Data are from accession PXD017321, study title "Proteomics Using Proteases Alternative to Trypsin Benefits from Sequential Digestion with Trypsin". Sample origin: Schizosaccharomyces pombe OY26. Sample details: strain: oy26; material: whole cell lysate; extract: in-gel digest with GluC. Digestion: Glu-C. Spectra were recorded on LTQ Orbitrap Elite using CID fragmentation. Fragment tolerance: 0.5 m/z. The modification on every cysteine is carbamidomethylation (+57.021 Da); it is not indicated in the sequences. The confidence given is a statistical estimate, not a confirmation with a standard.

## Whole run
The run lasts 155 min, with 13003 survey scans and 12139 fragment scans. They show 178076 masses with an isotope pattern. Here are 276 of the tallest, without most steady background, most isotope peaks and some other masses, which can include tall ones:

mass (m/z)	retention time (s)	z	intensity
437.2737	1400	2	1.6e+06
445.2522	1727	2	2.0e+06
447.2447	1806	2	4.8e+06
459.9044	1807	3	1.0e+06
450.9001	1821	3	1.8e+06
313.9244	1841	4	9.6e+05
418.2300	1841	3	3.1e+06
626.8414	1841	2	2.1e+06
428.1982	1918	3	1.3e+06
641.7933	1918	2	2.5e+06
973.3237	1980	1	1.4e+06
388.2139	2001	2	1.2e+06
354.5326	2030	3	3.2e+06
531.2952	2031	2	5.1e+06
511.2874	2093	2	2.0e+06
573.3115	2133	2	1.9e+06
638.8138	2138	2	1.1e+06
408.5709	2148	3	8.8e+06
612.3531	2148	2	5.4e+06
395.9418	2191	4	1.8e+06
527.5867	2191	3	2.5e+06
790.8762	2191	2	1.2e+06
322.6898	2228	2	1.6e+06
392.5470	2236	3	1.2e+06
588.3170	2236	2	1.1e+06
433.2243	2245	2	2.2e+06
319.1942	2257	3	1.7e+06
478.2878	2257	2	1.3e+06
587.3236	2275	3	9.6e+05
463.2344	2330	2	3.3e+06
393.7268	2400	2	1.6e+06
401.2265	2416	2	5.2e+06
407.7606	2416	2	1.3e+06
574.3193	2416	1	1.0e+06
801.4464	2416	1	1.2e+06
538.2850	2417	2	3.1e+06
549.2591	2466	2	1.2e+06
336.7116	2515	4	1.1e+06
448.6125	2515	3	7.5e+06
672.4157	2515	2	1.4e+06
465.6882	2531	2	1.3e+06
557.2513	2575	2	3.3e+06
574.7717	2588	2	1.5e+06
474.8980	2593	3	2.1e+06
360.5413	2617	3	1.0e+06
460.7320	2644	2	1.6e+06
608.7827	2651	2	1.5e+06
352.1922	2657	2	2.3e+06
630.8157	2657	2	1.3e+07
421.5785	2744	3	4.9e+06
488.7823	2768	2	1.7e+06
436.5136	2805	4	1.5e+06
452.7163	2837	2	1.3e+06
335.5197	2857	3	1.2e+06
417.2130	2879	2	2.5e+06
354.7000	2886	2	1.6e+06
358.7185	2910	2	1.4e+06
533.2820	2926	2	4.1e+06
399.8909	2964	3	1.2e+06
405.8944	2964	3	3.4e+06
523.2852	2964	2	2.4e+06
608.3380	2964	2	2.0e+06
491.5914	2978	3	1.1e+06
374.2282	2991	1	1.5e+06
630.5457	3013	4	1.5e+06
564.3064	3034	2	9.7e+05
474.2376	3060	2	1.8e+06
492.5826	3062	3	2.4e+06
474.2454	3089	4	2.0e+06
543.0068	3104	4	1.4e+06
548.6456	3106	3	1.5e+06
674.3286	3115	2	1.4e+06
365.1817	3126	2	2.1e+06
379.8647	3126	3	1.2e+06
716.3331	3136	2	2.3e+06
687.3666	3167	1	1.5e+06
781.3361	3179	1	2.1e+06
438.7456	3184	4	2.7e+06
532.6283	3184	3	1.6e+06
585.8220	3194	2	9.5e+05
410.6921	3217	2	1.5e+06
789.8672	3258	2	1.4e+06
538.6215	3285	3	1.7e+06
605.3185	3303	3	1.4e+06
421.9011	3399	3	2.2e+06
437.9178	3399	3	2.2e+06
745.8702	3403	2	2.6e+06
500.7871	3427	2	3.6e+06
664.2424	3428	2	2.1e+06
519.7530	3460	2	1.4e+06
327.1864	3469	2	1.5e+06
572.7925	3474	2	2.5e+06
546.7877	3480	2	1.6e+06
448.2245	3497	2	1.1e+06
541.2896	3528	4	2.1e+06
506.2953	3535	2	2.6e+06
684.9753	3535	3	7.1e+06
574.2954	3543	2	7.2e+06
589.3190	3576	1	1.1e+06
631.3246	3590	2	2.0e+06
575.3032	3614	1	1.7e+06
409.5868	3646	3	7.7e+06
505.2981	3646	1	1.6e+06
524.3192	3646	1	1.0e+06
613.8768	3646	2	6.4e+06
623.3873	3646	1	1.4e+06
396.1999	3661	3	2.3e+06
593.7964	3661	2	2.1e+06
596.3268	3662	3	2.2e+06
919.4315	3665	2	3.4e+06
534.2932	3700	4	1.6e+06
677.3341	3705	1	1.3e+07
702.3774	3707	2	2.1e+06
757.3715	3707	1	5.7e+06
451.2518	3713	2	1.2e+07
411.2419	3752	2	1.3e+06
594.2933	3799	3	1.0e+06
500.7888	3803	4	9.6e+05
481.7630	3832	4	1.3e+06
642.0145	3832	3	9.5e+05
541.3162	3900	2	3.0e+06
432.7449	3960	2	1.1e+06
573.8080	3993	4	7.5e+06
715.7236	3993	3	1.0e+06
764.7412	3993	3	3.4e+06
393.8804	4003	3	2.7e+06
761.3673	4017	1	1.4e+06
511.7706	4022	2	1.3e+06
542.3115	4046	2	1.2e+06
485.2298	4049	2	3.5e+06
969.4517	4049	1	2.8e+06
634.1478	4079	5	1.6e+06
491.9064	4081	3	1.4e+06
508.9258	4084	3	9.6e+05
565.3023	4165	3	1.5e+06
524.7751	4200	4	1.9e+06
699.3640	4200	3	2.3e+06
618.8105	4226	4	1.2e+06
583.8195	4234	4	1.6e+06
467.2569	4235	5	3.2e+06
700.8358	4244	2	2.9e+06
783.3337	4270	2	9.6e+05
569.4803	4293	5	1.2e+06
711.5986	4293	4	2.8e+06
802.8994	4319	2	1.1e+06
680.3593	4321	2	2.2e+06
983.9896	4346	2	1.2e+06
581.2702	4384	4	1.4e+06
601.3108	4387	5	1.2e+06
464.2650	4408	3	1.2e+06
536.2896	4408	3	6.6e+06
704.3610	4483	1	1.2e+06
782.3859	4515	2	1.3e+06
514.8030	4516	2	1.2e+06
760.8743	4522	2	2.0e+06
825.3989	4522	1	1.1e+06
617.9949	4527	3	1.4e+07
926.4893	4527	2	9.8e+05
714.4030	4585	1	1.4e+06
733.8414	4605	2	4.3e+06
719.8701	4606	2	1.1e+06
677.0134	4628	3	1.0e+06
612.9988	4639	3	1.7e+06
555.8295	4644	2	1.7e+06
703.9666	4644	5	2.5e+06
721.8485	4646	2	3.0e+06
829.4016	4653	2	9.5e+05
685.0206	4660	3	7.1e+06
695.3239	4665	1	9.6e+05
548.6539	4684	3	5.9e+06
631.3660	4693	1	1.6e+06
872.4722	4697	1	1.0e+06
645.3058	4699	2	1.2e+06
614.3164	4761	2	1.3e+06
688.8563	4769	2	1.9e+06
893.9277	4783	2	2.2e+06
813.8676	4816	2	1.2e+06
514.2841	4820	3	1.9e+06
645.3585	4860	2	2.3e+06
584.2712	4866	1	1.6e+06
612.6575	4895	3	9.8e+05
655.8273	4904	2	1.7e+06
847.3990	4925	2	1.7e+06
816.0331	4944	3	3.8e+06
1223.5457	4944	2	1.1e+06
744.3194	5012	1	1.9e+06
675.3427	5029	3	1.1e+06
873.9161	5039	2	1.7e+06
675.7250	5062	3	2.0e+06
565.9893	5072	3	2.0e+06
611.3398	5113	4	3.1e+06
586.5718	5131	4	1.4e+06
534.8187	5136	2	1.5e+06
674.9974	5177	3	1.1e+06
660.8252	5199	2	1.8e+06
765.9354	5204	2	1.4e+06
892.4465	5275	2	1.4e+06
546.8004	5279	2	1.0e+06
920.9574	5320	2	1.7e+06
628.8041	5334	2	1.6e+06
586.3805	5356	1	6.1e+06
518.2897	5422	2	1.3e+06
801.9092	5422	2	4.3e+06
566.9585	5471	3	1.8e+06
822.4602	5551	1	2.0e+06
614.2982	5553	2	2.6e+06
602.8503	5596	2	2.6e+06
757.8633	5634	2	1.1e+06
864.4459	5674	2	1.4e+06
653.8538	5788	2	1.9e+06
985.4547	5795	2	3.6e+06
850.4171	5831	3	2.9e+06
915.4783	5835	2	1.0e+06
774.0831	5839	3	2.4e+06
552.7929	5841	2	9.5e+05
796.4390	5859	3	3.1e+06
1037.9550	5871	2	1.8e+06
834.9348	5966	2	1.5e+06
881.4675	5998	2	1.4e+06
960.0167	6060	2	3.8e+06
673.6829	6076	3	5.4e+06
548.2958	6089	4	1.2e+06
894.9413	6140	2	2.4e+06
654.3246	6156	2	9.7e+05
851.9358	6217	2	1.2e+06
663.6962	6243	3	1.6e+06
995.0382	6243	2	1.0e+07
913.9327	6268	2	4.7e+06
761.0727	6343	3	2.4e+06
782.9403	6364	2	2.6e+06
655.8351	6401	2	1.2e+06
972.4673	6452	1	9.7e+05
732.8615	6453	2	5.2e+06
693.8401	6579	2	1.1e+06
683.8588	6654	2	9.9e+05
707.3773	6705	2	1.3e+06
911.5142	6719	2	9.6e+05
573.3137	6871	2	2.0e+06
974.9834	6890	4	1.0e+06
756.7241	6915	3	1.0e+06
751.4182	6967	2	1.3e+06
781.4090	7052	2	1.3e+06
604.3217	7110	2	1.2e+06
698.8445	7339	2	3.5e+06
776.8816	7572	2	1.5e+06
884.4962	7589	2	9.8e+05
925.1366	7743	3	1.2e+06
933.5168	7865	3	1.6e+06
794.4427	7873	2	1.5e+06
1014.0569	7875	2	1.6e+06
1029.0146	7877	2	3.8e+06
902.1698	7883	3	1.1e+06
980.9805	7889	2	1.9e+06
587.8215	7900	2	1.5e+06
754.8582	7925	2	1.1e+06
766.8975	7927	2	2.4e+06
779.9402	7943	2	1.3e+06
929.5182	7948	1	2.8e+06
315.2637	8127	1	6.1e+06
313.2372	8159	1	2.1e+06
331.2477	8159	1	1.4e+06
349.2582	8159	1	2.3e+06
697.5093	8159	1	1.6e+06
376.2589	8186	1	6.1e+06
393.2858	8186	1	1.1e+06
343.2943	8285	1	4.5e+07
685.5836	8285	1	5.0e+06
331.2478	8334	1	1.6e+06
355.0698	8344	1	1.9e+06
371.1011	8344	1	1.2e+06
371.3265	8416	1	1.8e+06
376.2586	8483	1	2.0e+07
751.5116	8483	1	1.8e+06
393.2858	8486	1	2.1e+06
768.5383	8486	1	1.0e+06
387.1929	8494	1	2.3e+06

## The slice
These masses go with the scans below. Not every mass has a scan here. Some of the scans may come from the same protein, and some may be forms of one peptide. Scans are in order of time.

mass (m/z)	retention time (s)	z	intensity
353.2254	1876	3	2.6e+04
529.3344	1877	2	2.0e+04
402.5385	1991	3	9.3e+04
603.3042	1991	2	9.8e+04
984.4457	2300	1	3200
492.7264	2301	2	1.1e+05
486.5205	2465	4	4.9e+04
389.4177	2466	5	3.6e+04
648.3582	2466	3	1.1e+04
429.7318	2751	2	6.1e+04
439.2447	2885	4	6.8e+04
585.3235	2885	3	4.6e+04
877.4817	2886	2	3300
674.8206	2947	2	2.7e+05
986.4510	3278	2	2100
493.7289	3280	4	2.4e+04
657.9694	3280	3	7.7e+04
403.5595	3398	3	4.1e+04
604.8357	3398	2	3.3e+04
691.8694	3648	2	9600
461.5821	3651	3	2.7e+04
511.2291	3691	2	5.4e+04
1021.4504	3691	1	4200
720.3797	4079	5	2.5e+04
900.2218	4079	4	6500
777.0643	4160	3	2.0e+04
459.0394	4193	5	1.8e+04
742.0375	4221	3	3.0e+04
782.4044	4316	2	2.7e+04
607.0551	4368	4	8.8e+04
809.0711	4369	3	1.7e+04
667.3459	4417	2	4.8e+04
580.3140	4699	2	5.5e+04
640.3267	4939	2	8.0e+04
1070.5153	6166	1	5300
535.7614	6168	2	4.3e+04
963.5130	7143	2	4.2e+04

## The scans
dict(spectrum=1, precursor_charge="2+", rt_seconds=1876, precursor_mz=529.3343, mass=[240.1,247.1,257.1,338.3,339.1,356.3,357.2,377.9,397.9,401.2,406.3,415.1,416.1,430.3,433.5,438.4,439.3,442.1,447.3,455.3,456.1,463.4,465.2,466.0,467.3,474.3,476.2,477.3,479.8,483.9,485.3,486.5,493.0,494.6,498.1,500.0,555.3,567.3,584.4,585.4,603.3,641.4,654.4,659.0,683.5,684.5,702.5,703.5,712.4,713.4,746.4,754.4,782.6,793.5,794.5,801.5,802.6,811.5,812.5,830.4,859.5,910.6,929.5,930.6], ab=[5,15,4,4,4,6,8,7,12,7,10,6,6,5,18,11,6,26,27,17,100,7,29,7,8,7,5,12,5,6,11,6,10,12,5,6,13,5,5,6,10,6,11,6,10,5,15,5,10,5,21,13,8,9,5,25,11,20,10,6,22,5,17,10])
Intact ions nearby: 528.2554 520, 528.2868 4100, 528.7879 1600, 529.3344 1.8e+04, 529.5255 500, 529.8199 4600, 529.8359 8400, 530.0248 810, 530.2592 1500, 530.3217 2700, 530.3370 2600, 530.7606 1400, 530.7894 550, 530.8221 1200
Ion assignments:
b8++ or y8-H2O++ 456.1
y8++ 465.2
y7+ 801.5
b7+ 811.5
y8+ 929.5
b4+ 455.3
y2+ 247.1
y6+ 702.5
b4-NH3+ 438.4
y7+ 13C 802.6
y5+ 603.3
b7+ 13C 812.5
y8+ 13C 930.6
b6+ 712.4
b7-H2O+ 793.5
y7++ 401.2
y4+ 474.3
b3+ 356.3
y5-H2O+ 585.4
b5+ 584.4
b8+ 910.6
b5-NH3+ 567.3
y6+ 13C 703.5
b2-NH3+ 240.1
b6+ 13C 713.4
b2+ 257.1
b3-H2O+ 338.3
Proposed sequence: KKVVEKVVE (99%)
Source protein: 3-hydroxy-3-methylglutaryl-coenzyme A reductase (hmg1, Q10283)

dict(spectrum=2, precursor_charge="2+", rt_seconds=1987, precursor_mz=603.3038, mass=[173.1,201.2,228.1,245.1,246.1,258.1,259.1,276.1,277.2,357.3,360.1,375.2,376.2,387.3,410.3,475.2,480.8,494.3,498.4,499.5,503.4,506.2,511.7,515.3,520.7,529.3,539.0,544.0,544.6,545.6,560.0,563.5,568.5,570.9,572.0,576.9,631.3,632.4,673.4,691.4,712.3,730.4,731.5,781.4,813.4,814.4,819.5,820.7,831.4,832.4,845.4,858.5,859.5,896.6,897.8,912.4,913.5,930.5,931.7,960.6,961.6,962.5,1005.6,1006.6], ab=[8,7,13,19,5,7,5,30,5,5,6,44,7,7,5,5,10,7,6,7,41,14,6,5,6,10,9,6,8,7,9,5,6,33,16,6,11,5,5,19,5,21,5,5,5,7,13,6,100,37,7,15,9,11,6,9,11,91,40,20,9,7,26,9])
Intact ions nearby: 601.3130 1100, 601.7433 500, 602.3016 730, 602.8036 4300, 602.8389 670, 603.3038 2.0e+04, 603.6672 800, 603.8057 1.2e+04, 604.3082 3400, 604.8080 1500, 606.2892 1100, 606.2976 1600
Ion assignments:
b8+ 831.4
b9+ 930.5
y3+ 375.2
y9++ 503.4
b9+ 13C 931.7
b8+ 13C 832.4
y2+ 276.1
y9+ 1005.6
y6+ 691.4
y7+ 819.5
b9-NH3+ 913.5
b9-H2O+ 912.4
y10++ 560.0
y9+ 13C 1006.6
y3+ 13C 376.2
b8-NH3+ 814.4
b4+ 387.3
b2+ 201.2
y7+ 13C 820.7
b5-NH3+ 498.4
y3-H2O+ 357.3
y6-H2O+ 673.4
b8-H2O+ 813.4
b5+ 515.3
y7++ 410.3
Proposed sequence: SLGEKSNDVKE (99%)
Source protein: HMG box-containing protein C28F2.11 (SPBC28F2.11, Q9USU7)

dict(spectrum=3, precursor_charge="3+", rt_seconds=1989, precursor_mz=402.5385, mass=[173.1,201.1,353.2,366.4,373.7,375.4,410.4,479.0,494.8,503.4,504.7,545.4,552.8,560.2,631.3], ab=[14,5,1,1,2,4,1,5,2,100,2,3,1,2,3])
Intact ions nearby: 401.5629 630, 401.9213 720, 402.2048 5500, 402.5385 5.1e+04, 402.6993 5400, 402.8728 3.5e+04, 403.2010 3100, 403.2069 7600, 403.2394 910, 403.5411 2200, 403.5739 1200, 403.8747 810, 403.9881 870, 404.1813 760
The same neutral mass as scan 2, in a different charge state and at about the same time. Shared peaks include scan 2's b2+, y3+ and y9++.
Ion assignments:
y9++ 503.4
a2+ 173.1
b2+ 201.1
y3+ 375.4
Proposed sequence: SLGEKSNDVKE (90%)
Source protein: HMG box-containing protein C28F2.11 (SPBC28F2.11, Q9USU7)

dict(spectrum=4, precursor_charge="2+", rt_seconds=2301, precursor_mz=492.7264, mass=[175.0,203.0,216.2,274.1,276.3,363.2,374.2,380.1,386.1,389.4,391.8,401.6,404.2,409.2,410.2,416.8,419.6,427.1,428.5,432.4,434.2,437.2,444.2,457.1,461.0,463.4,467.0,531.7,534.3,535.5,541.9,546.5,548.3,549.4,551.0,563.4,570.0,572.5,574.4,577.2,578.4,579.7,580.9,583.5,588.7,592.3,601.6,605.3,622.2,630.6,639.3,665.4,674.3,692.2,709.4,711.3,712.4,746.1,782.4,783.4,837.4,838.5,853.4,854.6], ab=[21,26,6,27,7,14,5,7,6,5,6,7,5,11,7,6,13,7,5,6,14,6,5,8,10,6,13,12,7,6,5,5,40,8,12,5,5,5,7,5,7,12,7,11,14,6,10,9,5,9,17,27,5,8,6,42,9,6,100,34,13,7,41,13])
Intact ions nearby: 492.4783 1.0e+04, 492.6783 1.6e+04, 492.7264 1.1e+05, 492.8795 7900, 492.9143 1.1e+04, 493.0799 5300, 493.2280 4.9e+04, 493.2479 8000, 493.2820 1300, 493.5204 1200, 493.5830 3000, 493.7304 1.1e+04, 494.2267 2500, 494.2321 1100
Ion assignments:
y7+ 782.4
y6+ 711.3
y8+ 853.4
y5+ 548.3
y7+ 13C 783.4
b3+ 274.1
b2+ 203.0
a2+ 175.0
y4+ 434.2
y3+ 363.2
b8+ 837.4
y8+ 13C 854.6
y6+ 13C 712.4
b6-NH3+ 605.3
b7-NH3+ 692.2
y5+ 13C 549.4
b5-NH3+ 534.3
y2+ 276.3
b8+ 13C 838.5
b7+ 709.4
y7++ 391.8
b4+ 437.2
b6+ 622.2
Proposed sequence: MAAYNASKE (99%)
Source protein: HMG box-containing protein C28F2.11 (SPBC28F2.11, Q9USU7)

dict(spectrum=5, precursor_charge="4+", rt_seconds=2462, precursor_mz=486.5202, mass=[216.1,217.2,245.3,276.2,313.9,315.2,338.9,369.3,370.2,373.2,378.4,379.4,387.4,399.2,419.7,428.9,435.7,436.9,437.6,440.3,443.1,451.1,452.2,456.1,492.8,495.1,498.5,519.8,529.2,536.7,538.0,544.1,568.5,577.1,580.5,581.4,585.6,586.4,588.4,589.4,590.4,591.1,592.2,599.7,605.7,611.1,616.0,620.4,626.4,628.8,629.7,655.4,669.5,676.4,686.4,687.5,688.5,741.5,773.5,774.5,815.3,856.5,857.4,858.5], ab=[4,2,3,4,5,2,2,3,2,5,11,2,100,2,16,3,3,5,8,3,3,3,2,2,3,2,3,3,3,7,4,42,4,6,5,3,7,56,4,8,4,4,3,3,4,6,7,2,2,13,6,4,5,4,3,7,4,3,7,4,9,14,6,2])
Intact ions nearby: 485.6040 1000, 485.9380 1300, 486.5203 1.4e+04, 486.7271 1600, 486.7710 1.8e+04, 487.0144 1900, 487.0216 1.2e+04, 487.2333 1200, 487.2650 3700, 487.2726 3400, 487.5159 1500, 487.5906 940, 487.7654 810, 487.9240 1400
Ion assignments:
y11+++ or y7++ 387.4
y12+++ 419.7
y12++ 628.8
y7-H2O++ 378.4
y15++ 815.3
y5+ 589.4
y7+ 773.5
b6+ 687.5
y6+ 676.4
y2+ 276.2
y7+ 13C 774.5
y5+ 13C 590.4
b6+ 13C 688.5
b3+ 315.2
Proposed sequence: VSKPFKPAVTDPSNAKKE (99%)
Source protein: HMG box-containing protein C28F2.11 (SPBC28F2.11, Q9USU7)

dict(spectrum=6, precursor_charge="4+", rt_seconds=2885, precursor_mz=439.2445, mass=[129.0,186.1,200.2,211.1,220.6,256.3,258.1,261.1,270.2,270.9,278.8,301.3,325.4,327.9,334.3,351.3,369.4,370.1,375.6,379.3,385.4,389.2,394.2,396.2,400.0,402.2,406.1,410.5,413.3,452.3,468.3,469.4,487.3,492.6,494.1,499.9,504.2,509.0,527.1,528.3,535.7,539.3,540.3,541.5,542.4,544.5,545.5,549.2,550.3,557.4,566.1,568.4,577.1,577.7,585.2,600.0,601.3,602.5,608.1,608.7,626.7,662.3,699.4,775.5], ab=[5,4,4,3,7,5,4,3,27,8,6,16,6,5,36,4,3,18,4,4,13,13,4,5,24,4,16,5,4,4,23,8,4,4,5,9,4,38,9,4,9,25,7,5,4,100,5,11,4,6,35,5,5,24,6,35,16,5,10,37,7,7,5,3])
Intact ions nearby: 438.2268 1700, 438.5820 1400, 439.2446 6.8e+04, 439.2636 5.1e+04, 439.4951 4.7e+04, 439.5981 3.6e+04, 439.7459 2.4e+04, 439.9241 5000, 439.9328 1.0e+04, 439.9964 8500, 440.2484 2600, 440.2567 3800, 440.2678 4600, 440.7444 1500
Ion assignments:
y10++ 544.5
y9++ 509.0
y11++ 608.7
b6++ 334.3
b5++ 270.2
b5+ 539.3
b11++ 577.7
b4+ 468.3
b7++ 370.1
y5+ 601.3
y11+++ 406.1
y5++ 301.3
b11+++ 385.4
y3+ 389.2
b10++ 527.1
y14+++ or y9-H2O++ 499.9
b4+ 13C 469.4
b5+ 13C 540.3
y5+ 13C 602.5
b8++ 413.3
y4+ 504.2
Proposed sequence: TRPLAQASRATPDIKE (99%)
Source protein: HMG box-containing protein C28F2.11 (SPBC28F2.11, Q9USU7)

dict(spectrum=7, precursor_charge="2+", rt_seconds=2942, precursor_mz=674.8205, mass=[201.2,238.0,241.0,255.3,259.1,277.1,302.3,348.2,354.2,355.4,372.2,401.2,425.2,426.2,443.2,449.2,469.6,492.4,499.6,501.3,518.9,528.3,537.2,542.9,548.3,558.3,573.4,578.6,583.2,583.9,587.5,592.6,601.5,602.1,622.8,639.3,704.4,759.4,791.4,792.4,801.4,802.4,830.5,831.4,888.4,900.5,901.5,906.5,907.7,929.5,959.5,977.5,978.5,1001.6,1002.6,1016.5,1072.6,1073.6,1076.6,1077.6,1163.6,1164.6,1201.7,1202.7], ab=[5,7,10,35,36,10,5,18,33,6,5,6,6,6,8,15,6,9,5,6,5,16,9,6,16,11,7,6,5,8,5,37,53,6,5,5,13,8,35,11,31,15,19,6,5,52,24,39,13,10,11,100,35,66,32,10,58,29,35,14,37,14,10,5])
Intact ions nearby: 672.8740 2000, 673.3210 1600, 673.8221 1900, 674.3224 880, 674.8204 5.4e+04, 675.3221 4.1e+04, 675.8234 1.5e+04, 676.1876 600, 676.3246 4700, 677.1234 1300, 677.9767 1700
Ion assignments:
y9+ 977.5
b10+ 1001.6
b11+ 1072.6
b12++ 601.5
b9+ 900.5
y8+ 906.5
y11+ 1163.6
y10+ 1076.6
y7+ 791.4
y9+ 13C 978.5
b4-H2O+ 354.2
b10+ 13C 1002.6
b8+ 801.4
b11+ 13C 1073.6
b9+ 13C 901.5
y3+ 348.2
y5+ 548.3
b8+ 13C 802.4
y4+ 449.2
y11+ 13C 1164.6
y10+ 13C 1077.6
y6+ 704.4
y8+ 13C 907.7
y9-H2O+ 959.5
b6+ 558.3
y7+ 13C 792.4
b12+ 1201.7
y2+ 277.1
b5+ 443.2
y11-H2O++ 573.4
b5-NH3+ 426.2
b5-H2O+ 425.2
b8++ 401.2
b10++ 501.3
b4+ 372.2
y8-H2O+ 888.4
b12+ 13C 1202.7
Proposed sequence: NASVADSRVTAEE (99%)
Source protein: HMG box-containing protein C28F2.11 (SPBC28F2.11, Q9USU7)

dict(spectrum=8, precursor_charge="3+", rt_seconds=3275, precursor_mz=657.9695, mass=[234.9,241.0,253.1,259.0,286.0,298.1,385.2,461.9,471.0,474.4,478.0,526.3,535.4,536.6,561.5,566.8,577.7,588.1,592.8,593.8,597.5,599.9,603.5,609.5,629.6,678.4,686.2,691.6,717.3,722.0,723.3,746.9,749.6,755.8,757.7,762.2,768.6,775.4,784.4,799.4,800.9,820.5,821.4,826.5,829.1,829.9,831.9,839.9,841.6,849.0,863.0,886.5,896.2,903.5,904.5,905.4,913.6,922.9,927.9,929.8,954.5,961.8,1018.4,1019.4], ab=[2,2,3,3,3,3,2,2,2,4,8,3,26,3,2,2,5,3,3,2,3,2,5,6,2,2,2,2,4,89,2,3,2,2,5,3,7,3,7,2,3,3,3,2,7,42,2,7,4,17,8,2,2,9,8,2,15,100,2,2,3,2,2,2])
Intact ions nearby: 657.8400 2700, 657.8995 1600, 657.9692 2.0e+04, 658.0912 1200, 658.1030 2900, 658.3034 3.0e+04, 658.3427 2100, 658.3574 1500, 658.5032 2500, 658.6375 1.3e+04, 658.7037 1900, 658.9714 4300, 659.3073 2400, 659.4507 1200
Ion assignments:
y15++ 922.9
y8++ 535.4
b8+ 903.5
y7++ 478.0
y7+ 954.5
y13++ 800.9
y9++ 592.8
Proposed sequence: KWGSLSEDDRKTYEEE (99%)
Source protein: HMG box-containing protein C28F2.11 (SPBC28F2.11, Q9USU7)

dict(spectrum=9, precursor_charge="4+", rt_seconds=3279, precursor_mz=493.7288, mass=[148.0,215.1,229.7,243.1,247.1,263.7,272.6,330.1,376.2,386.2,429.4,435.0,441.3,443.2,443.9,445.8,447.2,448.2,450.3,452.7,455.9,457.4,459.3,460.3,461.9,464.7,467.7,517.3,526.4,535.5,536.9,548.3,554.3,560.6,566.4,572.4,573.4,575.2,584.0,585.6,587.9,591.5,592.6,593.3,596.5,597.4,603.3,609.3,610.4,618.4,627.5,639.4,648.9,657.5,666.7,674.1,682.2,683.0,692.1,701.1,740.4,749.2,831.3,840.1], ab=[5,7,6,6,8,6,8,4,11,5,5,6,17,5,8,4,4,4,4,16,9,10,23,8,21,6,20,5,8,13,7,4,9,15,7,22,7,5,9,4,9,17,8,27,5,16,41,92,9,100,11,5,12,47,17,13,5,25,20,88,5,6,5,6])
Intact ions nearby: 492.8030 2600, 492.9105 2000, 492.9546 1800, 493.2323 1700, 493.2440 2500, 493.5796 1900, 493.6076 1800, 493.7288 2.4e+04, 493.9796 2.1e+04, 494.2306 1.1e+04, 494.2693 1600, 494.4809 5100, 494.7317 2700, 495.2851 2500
Ion assignments:
b15+++ 609.3
y11++ 701.1
y10++ 657.5
b4+ 459.3
b5+ 572.4
y11+++ 467.7
b4-H2O+ 441.3
y8++ 535.5
y9-H2O++ 584.0
b10++ 587.9
b5-H2O+ 554.3
y8-H2O++ 526.4
b4+ 13C 460.3
b5+ 13C 573.4
y1+ 148.0
Proposed sequence: KWGSLSEDDRKTYEEE (99%)
Source protein: HMG box-containing protein C28F2.11 (SPBC28F2.11, Q9USU7)

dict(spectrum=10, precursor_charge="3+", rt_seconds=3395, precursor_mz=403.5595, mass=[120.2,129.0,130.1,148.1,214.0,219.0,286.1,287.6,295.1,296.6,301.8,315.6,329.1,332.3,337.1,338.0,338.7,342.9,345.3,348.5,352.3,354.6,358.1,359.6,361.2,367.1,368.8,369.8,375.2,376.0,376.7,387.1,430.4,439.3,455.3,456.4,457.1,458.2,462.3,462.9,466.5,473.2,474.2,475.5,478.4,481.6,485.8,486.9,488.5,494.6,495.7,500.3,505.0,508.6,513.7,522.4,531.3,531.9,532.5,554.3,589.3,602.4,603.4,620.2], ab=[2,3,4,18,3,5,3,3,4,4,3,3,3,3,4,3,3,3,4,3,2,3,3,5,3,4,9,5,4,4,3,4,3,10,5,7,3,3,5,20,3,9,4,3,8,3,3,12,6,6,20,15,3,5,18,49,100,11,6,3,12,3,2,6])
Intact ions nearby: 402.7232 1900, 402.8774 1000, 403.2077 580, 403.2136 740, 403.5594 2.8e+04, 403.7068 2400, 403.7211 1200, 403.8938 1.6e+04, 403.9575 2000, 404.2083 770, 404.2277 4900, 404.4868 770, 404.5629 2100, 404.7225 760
Ion assignments:
b10++ 531.3
b10-H2O++ 522.4
b9++ 495.7
y1+ 148.1
b9-H2O++ 486.9
y5+ 589.3
b8++ 439.3
b5+ 473.2
y6++ 368.8
b6+ 620.2
y2+ 219.0
b5+ 13C 474.2
b3+ 329.1
Proposed sequence: KISGSFTRLAE (99%)
Source protein: HMG box-containing protein C28F2.11 (SPBC28F2.11, Q9USU7)

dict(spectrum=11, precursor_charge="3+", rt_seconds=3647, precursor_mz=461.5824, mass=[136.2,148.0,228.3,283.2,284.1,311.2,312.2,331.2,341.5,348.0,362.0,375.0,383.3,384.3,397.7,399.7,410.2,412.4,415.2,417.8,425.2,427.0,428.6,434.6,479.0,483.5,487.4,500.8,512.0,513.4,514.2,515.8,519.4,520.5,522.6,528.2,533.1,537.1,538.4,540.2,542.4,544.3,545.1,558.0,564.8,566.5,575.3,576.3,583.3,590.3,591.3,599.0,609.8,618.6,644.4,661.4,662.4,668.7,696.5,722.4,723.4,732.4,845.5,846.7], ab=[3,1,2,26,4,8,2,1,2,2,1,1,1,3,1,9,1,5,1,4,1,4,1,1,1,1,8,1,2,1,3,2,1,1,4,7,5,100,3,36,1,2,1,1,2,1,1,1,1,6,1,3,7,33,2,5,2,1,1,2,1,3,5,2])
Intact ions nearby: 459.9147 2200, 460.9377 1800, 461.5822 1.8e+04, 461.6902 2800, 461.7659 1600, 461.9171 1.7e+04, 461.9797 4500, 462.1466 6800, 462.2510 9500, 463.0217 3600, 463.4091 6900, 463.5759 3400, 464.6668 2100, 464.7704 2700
Ion assignments:
y10++ 537.1
b11++ or y11++ 618.6
a2+ 283.2
y9++ 487.4
b2+ 311.2
y5+ 590.3
y6+ 661.4
y8+ 845.5
Imm-Y 136.2
y7+ 732.4
b4+ 538.4
b6+ 722.4
y8+ 13C 846.7
y6+ 13C 662.4
y5+ 13C 591.3
b6+ 13C 723.4
Proposed sequence: FYVKLAAEKNAE (99%)
Source protein: Cytochrome c oxidase subunit 9, mitochondrial (cox9, O94705)

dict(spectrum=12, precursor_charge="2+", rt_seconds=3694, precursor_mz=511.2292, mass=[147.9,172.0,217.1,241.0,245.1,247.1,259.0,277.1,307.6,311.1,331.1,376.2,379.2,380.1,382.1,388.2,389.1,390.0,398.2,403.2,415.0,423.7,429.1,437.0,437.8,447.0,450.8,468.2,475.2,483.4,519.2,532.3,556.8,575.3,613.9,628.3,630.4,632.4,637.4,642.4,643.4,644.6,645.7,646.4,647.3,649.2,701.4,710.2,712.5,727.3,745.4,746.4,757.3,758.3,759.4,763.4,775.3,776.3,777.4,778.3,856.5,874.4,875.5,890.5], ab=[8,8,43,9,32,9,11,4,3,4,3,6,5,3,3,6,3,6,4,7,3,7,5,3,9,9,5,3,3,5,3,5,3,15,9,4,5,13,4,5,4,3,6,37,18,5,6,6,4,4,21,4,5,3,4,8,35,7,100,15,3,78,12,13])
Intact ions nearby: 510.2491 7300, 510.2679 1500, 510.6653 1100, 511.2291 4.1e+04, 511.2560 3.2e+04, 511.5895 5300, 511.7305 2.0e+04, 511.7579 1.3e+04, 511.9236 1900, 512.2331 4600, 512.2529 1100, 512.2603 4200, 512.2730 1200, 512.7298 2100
Ion assignments:
b7+ 874.4
b6+ 775.3
y6-H2O+ 745.4
b5+ 647.3
y5+ 632.4
b7+ 13C 875.5
b2+ 259.0
y2+ 247.1
y7++ 447.0
b2-H2O+ 241.0
b7++ or y7-H2O++ 437.8
y1+ 147.9
y6+ 763.4
b6+ 13C 776.3
b3+ 390.0
b6-H2O+ 757.3
b7-H2O+ 856.5
b4+ 519.2
Proposed sequence: (+42.01)-SEMEKQVE (99%)
Source protein: Aspartate--tRNA ligase, cytoplasmic (dps1, O74407)

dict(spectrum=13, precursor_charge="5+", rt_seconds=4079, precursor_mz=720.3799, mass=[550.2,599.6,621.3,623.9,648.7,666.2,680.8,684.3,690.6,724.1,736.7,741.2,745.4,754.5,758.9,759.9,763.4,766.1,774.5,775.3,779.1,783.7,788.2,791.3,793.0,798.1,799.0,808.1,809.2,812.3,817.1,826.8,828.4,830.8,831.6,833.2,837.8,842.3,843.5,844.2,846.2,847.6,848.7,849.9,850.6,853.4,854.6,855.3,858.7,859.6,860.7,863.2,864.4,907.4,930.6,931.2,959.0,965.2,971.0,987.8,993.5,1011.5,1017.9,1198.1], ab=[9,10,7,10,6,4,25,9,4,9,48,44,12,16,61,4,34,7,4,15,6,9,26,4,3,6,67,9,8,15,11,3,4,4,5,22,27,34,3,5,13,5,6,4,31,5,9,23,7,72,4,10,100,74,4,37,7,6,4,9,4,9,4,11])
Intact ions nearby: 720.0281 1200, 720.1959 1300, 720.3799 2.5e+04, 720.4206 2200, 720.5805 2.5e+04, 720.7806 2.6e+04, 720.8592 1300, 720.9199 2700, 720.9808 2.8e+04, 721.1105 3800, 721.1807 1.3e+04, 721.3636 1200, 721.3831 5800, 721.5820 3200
Ion assignments:
y5+ 550.2
y6+ 621.3
y8-H2O+ 791.3
Proposed sequence: INMAIESPSKKATSPKKATPAAVAPVEATSAVDTSE (90%)
Source protein: HMG box-containing protein C28F2.11 (SPBC28F2.11, Q9USU7)

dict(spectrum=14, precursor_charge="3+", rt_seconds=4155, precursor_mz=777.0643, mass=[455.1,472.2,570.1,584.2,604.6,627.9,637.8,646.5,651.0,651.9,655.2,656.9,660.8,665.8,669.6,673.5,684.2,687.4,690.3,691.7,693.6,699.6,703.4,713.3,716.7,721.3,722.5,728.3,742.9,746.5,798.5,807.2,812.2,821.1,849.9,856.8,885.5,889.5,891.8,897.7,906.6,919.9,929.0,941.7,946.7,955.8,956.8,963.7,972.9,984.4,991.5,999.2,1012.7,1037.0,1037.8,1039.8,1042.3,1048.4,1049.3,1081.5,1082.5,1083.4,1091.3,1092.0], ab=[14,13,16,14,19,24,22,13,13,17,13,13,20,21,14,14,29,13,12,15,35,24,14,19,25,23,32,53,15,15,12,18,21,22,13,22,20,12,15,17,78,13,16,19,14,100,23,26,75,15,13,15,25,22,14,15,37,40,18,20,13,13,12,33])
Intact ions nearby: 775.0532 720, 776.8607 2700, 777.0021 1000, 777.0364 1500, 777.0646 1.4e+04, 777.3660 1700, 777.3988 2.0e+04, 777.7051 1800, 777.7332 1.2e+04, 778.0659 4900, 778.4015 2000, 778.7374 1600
Ion assignments:
b17++ 955.8
y18++ 972.9
b20+++ 728.3
b19++ 1048.4
b20++ 1092.0
b18++ 1012.7
b14++ 821.1
y17++ 929.0
b11++ 656.9
y9+ 889.5
Proposed sequence: (+42.01)-SQKSQFAYRSSKSIGLVNASE (99%)
Source protein: Eukaryotic translation initiation factor 2A (SPBC4B4.04, O74965)

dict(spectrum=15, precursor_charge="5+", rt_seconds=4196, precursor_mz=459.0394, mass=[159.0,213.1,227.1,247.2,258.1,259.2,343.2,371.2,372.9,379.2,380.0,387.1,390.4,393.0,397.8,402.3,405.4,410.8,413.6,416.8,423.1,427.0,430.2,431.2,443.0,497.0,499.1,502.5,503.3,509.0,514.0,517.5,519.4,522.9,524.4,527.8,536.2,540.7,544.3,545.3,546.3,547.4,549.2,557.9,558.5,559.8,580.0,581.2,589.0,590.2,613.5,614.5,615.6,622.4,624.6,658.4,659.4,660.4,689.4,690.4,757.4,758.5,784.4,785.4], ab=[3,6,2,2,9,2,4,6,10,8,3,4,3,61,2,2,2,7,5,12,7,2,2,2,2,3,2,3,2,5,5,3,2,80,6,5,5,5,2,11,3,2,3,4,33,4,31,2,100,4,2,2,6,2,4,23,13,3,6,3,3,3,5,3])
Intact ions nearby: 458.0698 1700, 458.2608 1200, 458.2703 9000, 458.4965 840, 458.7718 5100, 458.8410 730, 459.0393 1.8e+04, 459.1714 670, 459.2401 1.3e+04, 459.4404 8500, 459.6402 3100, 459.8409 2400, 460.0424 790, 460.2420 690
Ion assignments: none
Proposed sequence: none found

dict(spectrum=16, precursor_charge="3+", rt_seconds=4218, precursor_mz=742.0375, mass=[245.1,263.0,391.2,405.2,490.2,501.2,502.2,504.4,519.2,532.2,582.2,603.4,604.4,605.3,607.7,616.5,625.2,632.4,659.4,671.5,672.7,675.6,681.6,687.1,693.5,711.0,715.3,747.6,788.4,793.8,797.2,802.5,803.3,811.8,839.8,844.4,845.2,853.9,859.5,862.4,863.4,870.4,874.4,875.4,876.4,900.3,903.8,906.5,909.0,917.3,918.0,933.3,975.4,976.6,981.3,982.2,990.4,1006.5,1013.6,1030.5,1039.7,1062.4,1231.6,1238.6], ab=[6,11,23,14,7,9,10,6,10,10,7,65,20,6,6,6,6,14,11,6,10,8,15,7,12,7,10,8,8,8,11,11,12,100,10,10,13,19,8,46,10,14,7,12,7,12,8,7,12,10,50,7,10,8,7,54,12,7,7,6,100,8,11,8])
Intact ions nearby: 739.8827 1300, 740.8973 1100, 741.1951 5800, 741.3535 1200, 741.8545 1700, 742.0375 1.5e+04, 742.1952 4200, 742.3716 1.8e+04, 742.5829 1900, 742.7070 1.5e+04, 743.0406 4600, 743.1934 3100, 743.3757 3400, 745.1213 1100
Ion assignments:
y15++ 811.8
b5+ 603.4
y7+ 862.4
y3+ 391.2
b5+ 13C 604.4
b16++ 853.9
y5+ 632.4
y15-H2O++ 802.5
b15++ 797.2
y2+ 263.0
y4+ 519.2
y7-H2O+ or b16-H2O++ 844.4
y4-NH3+ 502.2
y8+ 975.4
y7+ 13C 863.4
y4-H2O+ 501.2
y9+ 1062.4
b4+ 490.2
y18++ 1013.6
b12-H2O++ 616.5
y2-H2O+ 245.1
Proposed sequence: VVKYIPSSNSSSIDDIQKDE (99%)
Source protein: 3-hydroxy-3-methylglutaryl-coenzyme A reductase (hmg1, Q10283)

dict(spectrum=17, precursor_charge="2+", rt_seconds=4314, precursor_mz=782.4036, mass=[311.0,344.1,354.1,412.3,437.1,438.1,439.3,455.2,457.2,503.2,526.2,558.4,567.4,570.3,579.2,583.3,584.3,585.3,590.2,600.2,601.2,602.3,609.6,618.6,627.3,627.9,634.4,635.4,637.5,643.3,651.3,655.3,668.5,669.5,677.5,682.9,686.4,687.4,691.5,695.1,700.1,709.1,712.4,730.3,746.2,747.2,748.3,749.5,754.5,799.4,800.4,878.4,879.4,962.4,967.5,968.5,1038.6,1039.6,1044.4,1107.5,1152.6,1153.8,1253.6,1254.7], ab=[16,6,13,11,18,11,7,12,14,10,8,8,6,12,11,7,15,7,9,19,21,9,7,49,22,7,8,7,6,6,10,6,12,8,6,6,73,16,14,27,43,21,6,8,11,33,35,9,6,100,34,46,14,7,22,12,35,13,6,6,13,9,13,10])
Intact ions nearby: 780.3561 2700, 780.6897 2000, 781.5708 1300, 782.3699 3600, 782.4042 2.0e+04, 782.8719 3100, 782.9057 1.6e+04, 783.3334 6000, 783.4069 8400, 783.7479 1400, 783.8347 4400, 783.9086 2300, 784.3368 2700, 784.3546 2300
Ion assignments:
b8+ 799.4
b7+ 686.4
y8+ 878.4
b11+ 1038.6
y7-NH3+ 748.3
b8+ 13C 800.4
b10+ 967.5
b13++ 627.3
y2+ 311.0
b7+ 13C 687.4
y8+ 13C 879.4
b5+ 457.2
b12+ 1152.6
b11+ 13C 1039.6
b13+ 1253.6
b10+ 13C 968.5
y5-H2O+ 579.2
b13+ 13C 1254.7
y6-NH3+ 651.3
y7-NH3+ 13C 749.5
b12+ 13C 1153.8
b6+ 558.4
y4+ 526.2
y10+ 1107.5
b4+ 344.1
Proposed sequence: SGAKLTQLPAANTYE (99%)
Source protein: Eukaryotic translation initiation factor 2A (SPBC4B4.04, O74965)

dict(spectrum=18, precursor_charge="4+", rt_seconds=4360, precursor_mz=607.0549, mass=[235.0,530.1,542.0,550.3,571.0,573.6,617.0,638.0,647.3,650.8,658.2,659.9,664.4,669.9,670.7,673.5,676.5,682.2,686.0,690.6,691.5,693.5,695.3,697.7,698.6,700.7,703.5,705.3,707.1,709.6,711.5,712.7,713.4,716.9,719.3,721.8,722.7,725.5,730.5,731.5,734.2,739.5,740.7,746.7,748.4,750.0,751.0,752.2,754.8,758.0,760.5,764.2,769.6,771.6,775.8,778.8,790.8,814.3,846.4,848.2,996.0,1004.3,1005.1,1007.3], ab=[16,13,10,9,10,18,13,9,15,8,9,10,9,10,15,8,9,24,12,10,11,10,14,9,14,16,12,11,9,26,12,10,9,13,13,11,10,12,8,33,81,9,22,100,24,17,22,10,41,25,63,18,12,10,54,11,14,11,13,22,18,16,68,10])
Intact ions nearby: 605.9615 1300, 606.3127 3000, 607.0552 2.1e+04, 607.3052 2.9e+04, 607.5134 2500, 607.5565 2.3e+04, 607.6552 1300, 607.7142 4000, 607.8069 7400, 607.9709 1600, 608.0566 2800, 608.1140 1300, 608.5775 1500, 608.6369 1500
Ion assignments:
y20+++ 746.7
y13++ 734.2
b21+++ 760.5
y21+++ 775.8
b7+ 731.5
y15++ 848.2
y2+ 235.0
b8+ 846.4
y6-H2O+ 705.3
y12++ 690.6
b14++ 730.5
Proposed sequence: TSTKPSEDLSSPTKKDLIDFSE (99%)
Source protein: HMG box-containing protein C28F2.11 (SPBC28F2.11, Q9USU7)

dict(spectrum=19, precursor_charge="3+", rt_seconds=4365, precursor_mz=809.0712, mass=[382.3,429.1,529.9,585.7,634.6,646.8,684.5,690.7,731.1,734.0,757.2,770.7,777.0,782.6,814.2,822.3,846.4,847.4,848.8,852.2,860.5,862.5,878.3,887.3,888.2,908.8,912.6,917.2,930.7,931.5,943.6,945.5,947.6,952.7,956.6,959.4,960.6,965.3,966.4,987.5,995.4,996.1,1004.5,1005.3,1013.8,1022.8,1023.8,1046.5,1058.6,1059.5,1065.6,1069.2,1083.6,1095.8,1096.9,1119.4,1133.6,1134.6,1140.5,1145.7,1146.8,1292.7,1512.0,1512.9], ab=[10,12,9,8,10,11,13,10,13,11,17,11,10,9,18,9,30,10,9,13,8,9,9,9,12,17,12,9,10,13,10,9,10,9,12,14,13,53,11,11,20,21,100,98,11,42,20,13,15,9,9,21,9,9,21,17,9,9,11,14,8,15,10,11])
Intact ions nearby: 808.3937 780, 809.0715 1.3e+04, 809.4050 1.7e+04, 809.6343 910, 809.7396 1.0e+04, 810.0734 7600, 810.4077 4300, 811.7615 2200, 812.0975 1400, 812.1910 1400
Ion assignments:
y18++ 1004.5
b18++ 965.3
b19++ 1022.8
b8+ 846.4
b17++ 908.8
y11+ 1292.7
b9+ 959.4
b16++ 852.2
a9+ 931.5
b10+ 1046.5
y16++ 912.6
y11++ 646.8
y13++ 734.0
y8+ 966.4
b8+ 13C 847.4
y3+ 382.3
b11+ 1133.6
Proposed sequence: TSTKPSEDLSSPTKKDLIDFSE (99%)
Source protein: HMG box-containing protein C28F2.11 (SPBC28F2.11, Q9USU7)

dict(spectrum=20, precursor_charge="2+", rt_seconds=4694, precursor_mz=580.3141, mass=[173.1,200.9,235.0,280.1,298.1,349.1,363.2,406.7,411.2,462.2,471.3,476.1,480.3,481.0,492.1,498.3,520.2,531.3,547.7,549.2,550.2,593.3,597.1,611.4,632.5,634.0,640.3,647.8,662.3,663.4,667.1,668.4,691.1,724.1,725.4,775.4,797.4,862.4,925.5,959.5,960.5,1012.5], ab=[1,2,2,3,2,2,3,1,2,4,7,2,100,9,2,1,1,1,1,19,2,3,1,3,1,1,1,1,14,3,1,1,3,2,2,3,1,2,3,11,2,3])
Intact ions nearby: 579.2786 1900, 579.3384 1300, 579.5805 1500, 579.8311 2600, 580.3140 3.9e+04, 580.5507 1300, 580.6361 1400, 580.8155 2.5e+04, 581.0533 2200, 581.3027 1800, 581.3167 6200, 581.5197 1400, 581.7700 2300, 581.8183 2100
Ion assignments:
y9++ or b5-H2O+ 480.3
y5+ 549.2
y6+ 662.3
y9+ 959.5
y9-H2O++ 471.3
b6+ 611.4
b9+ 925.5
y7+ 775.4
y3+ 363.2
b6-H2O+ 593.3
b10+ 1012.5
b3-H2O+ 280.1
y6+ 13C 663.4
y2+ 235.0
y5+ 13C 550.2
y4+ 492.1
y9+ 13C 960.5
b8+ 797.4
b7+ 668.4
b5+ 498.3
Proposed sequence: SLPSILGEKSE (99%)
Source protein: HMG box-containing protein C28F2.11 (SPBC28F2.11, Q9USU7)

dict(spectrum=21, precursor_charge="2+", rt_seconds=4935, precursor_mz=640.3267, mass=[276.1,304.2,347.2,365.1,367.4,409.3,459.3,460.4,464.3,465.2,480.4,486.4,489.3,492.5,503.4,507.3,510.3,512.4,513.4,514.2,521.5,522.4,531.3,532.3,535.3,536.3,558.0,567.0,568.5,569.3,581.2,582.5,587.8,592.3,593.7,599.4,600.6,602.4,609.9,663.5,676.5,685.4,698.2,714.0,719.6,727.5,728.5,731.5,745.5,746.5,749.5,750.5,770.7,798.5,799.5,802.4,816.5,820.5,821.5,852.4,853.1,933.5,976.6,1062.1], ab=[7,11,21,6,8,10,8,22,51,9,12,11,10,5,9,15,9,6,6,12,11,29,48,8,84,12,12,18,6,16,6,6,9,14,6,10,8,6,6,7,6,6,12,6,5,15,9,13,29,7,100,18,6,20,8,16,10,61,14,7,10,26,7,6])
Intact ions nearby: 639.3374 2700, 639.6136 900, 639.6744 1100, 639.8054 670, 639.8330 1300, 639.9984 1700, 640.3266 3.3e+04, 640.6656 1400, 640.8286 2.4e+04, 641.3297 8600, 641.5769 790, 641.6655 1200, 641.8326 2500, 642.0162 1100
Ion assignments:
y6+ 749.5
y4+ 535.3
y7+ 820.5
y3+ 464.3
b5+ 531.3
b7+ 745.5
y8+ 933.5
b4+ 460.4
b3+ 347.2
b8-H2O+ 798.5
b10++ 567.0
y6+ 13C 750.5
y7-H2O+ 802.4
b7-H2O+ 727.5
y7+ 13C 821.5
y6-H2O+ 731.5
y4+ 13C 536.3
y2+ 304.2
b8+ 816.5
y3+ 13C 465.2
b5+ 13C 532.3
b7+ 13C 746.5
b9+ 976.6
b5-H2O+ 513.4
Proposed sequence: AFQLALTACRE (99%)
Source protein: HMG box-containing protein C28F2.11 (SPBC28F2.11, Q9USU7)

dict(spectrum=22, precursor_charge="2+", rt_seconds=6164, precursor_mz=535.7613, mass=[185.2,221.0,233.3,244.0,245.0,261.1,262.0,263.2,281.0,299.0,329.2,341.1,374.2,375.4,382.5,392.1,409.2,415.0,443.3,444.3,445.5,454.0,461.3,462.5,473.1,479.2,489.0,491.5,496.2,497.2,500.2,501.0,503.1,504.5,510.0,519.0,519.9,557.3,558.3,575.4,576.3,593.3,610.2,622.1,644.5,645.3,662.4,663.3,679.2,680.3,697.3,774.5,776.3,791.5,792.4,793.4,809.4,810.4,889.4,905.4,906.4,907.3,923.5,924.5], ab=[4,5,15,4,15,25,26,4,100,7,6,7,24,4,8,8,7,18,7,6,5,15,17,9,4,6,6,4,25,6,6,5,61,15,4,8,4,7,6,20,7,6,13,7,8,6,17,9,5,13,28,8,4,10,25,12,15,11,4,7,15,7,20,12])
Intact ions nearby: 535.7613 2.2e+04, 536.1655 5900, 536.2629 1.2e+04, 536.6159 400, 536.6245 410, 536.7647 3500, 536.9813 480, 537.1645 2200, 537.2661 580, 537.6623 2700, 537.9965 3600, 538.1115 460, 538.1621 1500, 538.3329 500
Ion assignments:
y6+ 697.3
y2+ 262.0
b2+ 261.1
b7-NH3+ or y7-H2O+ 792.4
y4+ 496.2
b3+ 374.2
b5+ 575.4
y8+ or b8+ 923.5
b4+ 461.3
b6+ 662.4
b8-NH3+ or y8-NH3+ 906.4
y2-NH3+ 245.0
a2+ 233.3
b7+ 809.4
y6-NH3+ 680.3
y5+ 610.2
y7+ 810.4
b7-H2O+ 791.5
b6+ 13C 663.3
y3-NH3+ 392.1
y3+ 409.2
b4-H2O+ 443.3
b5+ 13C 576.3
b5-H2O+ 557.3
y4+ 13C 497.2
y4-NH3+ 479.2
y5-NH3+ 593.3
y6-H2O+ 679.2
Proposed sequence: FLLSNSFNE (98%)
Source protein: Aspartate--tRNA ligase, cytoplasmic (dps1, O74407)

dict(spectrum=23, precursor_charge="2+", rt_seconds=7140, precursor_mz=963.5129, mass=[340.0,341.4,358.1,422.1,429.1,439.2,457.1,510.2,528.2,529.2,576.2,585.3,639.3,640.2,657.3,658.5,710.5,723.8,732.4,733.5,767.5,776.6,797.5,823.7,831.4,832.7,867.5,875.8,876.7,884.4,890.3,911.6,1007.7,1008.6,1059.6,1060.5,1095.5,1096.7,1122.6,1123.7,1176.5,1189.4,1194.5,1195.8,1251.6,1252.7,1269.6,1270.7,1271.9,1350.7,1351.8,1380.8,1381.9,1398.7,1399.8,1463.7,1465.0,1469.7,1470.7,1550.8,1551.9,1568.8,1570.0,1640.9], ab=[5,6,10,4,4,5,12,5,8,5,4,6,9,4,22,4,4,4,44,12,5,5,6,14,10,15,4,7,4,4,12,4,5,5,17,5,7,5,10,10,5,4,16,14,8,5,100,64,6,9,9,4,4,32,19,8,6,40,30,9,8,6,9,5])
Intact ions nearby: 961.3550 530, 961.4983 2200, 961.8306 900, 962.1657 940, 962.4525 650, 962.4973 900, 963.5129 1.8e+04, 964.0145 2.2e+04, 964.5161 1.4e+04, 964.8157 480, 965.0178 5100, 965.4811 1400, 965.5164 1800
Ion assignments:
y11+ 1269.6
y11+ 13C 1270.7
y6+ 732.4
y13+ 1469.7
y12+ 1398.7
y13+ 13C 1470.7
b7+ 657.3
y12+ 13C 1399.8
y9+ 1059.6
b12+ 1194.5
b16++ 832.7
y6+ 13C 733.5
b5+ 457.1
y7+ 831.4
b4+ 358.1
b7-H2O+ 639.3
b13+ 13C 1351.8
b15+ 1550.8
b13+ 1350.7
y11-H2O+ 1251.6
b15+ 13C 1551.9
b14+ 1463.7
b6+ 528.2
b11+ 1095.5
y14+ 1568.8
b4-H2O+ 340.0
b6-H2O+ 510.2
b5-H2O+ 439.2
y9+ 13C 1060.5
y12-H2O+ 1380.8
b9+ 867.5
y12-H2O+ 13C 1381.9
y5+ 576.2
a5+ 429.1
y16++ 884.4
b7+ 13C 658.5
Proposed sequence: SAQAVAEPLDLVRLSLDE (99%)
Source protein: LSM complex subunit lsm3 (lsm3, Q9Y7M4)

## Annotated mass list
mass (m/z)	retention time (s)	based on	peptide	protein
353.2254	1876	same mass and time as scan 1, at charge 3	KKVVEKVVE	hmg1
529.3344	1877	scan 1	KKVVEKVVE	hmg1
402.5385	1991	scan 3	SLGEKSNDVKE	SPBC28F2.11
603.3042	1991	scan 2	SLGEKSNDVKE	SPBC28F2.11
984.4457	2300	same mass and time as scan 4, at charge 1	MAAYNASKE	SPBC28F2.11
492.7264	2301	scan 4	MAAYNASKE	SPBC28F2.11
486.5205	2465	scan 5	VSKPFKPAVTDPSNAKKE	SPBC28F2.11
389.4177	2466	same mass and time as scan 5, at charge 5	VSKPFKPAVTDPSNAKKE	SPBC28F2.11
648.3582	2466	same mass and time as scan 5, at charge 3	VSKPFKPAVTDPSNAKKE	SPBC28F2.11
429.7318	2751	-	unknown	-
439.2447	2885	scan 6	TRPLAQASRATPDIKE	SPBC28F2.11
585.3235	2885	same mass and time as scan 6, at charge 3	TRPLAQASRATPDIKE	SPBC28F2.11
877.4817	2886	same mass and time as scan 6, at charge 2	TRPLAQASRATPDIKE	SPBC28F2.11
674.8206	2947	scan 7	NASVADSRVTAEE	SPBC28F2.11
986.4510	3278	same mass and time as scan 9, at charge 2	KWGSLSEDDRKTYEEE	SPBC28F2.11
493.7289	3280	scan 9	KWGSLSEDDRKTYEEE	SPBC28F2.11
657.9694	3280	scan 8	KWGSLSEDDRKTYEEE	SPBC28F2.11
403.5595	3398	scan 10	KISGSFTRLAE	SPBC28F2.11
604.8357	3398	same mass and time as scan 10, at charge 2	KISGSFTRLAE	SPBC28F2.11
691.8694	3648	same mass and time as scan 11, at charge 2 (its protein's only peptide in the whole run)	FYVKLAAEKNAE	cox9 (rests on one peptide)
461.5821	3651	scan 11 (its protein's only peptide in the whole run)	FYVKLAAEKNAE	cox9 (rests on one peptide)
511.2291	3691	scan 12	(+42.01)-SEMEKQVE	dps1
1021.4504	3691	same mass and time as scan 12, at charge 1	(+42.01)-SEMEKQVE	dps1
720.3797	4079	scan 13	INMAIESPSKKATSPKKATPAAVAPVEATSAVDTSE	SPBC28F2.11
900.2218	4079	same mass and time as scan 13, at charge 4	INMAIESPSKKATSPKKATPAAVAPVEATSAVDTSE	SPBC28F2.11
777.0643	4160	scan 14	(+42.01)-SQKSQFAYRSSKSIGLVNASE	SPBC4B4.04
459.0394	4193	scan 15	unknown	-
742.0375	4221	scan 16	VVKYIPSSNSSSIDDIQKDE	hmg1
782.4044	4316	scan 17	SGAKLTQLPAANTYE	SPBC4B4.04
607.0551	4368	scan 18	TSTKPSEDLSSPTKKDLIDFSE	SPBC28F2.11
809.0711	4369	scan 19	TSTKPSEDLSSPTKKDLIDFSE	SPBC28F2.11
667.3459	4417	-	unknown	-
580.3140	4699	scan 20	SLPSILGEKSE	SPBC28F2.11
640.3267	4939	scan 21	AFQLALTACRE	SPBC28F2.11
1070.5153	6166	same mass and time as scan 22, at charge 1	FLLSNSFNE	dps1
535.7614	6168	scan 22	FLLSNSFNE	dps1
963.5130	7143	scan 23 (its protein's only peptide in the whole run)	SAQAVAEPLDLVRLSLDE	lsm3 (rests on one peptide)

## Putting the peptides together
- Scans 1 and 16: 2 peptides of 3-hydroxy-3-methylglutaryl-coenzyme A reductase (hmg1, Q10283). These scans cover residues 561-589 of its 1053 residues.
- Scans 2, 3, 4, 5, 6, 7, 8, 9, 10, 13, 18, 19, 20 and 21: 11 peptides of HMG box-containing protein C28F2.11 (SPBC28F2.11, Q9USU7). These scans cover residues 10-31, 35-99, 138-148, 156-171 and 183-242 of its 310 residues.
- Scans 12 and 22: 2 peptides of Aspartate--tRNA ligase, cytoplasmic (dps1, O74407). These scans cover residues 2-9 and 267-275 of its 580 residues.
- Scans 14 and 17: 2 peptides of Eukaryotic translation initiation factor 2A (SPBC4B4.04, O74965). These scans cover residues 2-22 and 64-78 of its 576 residues.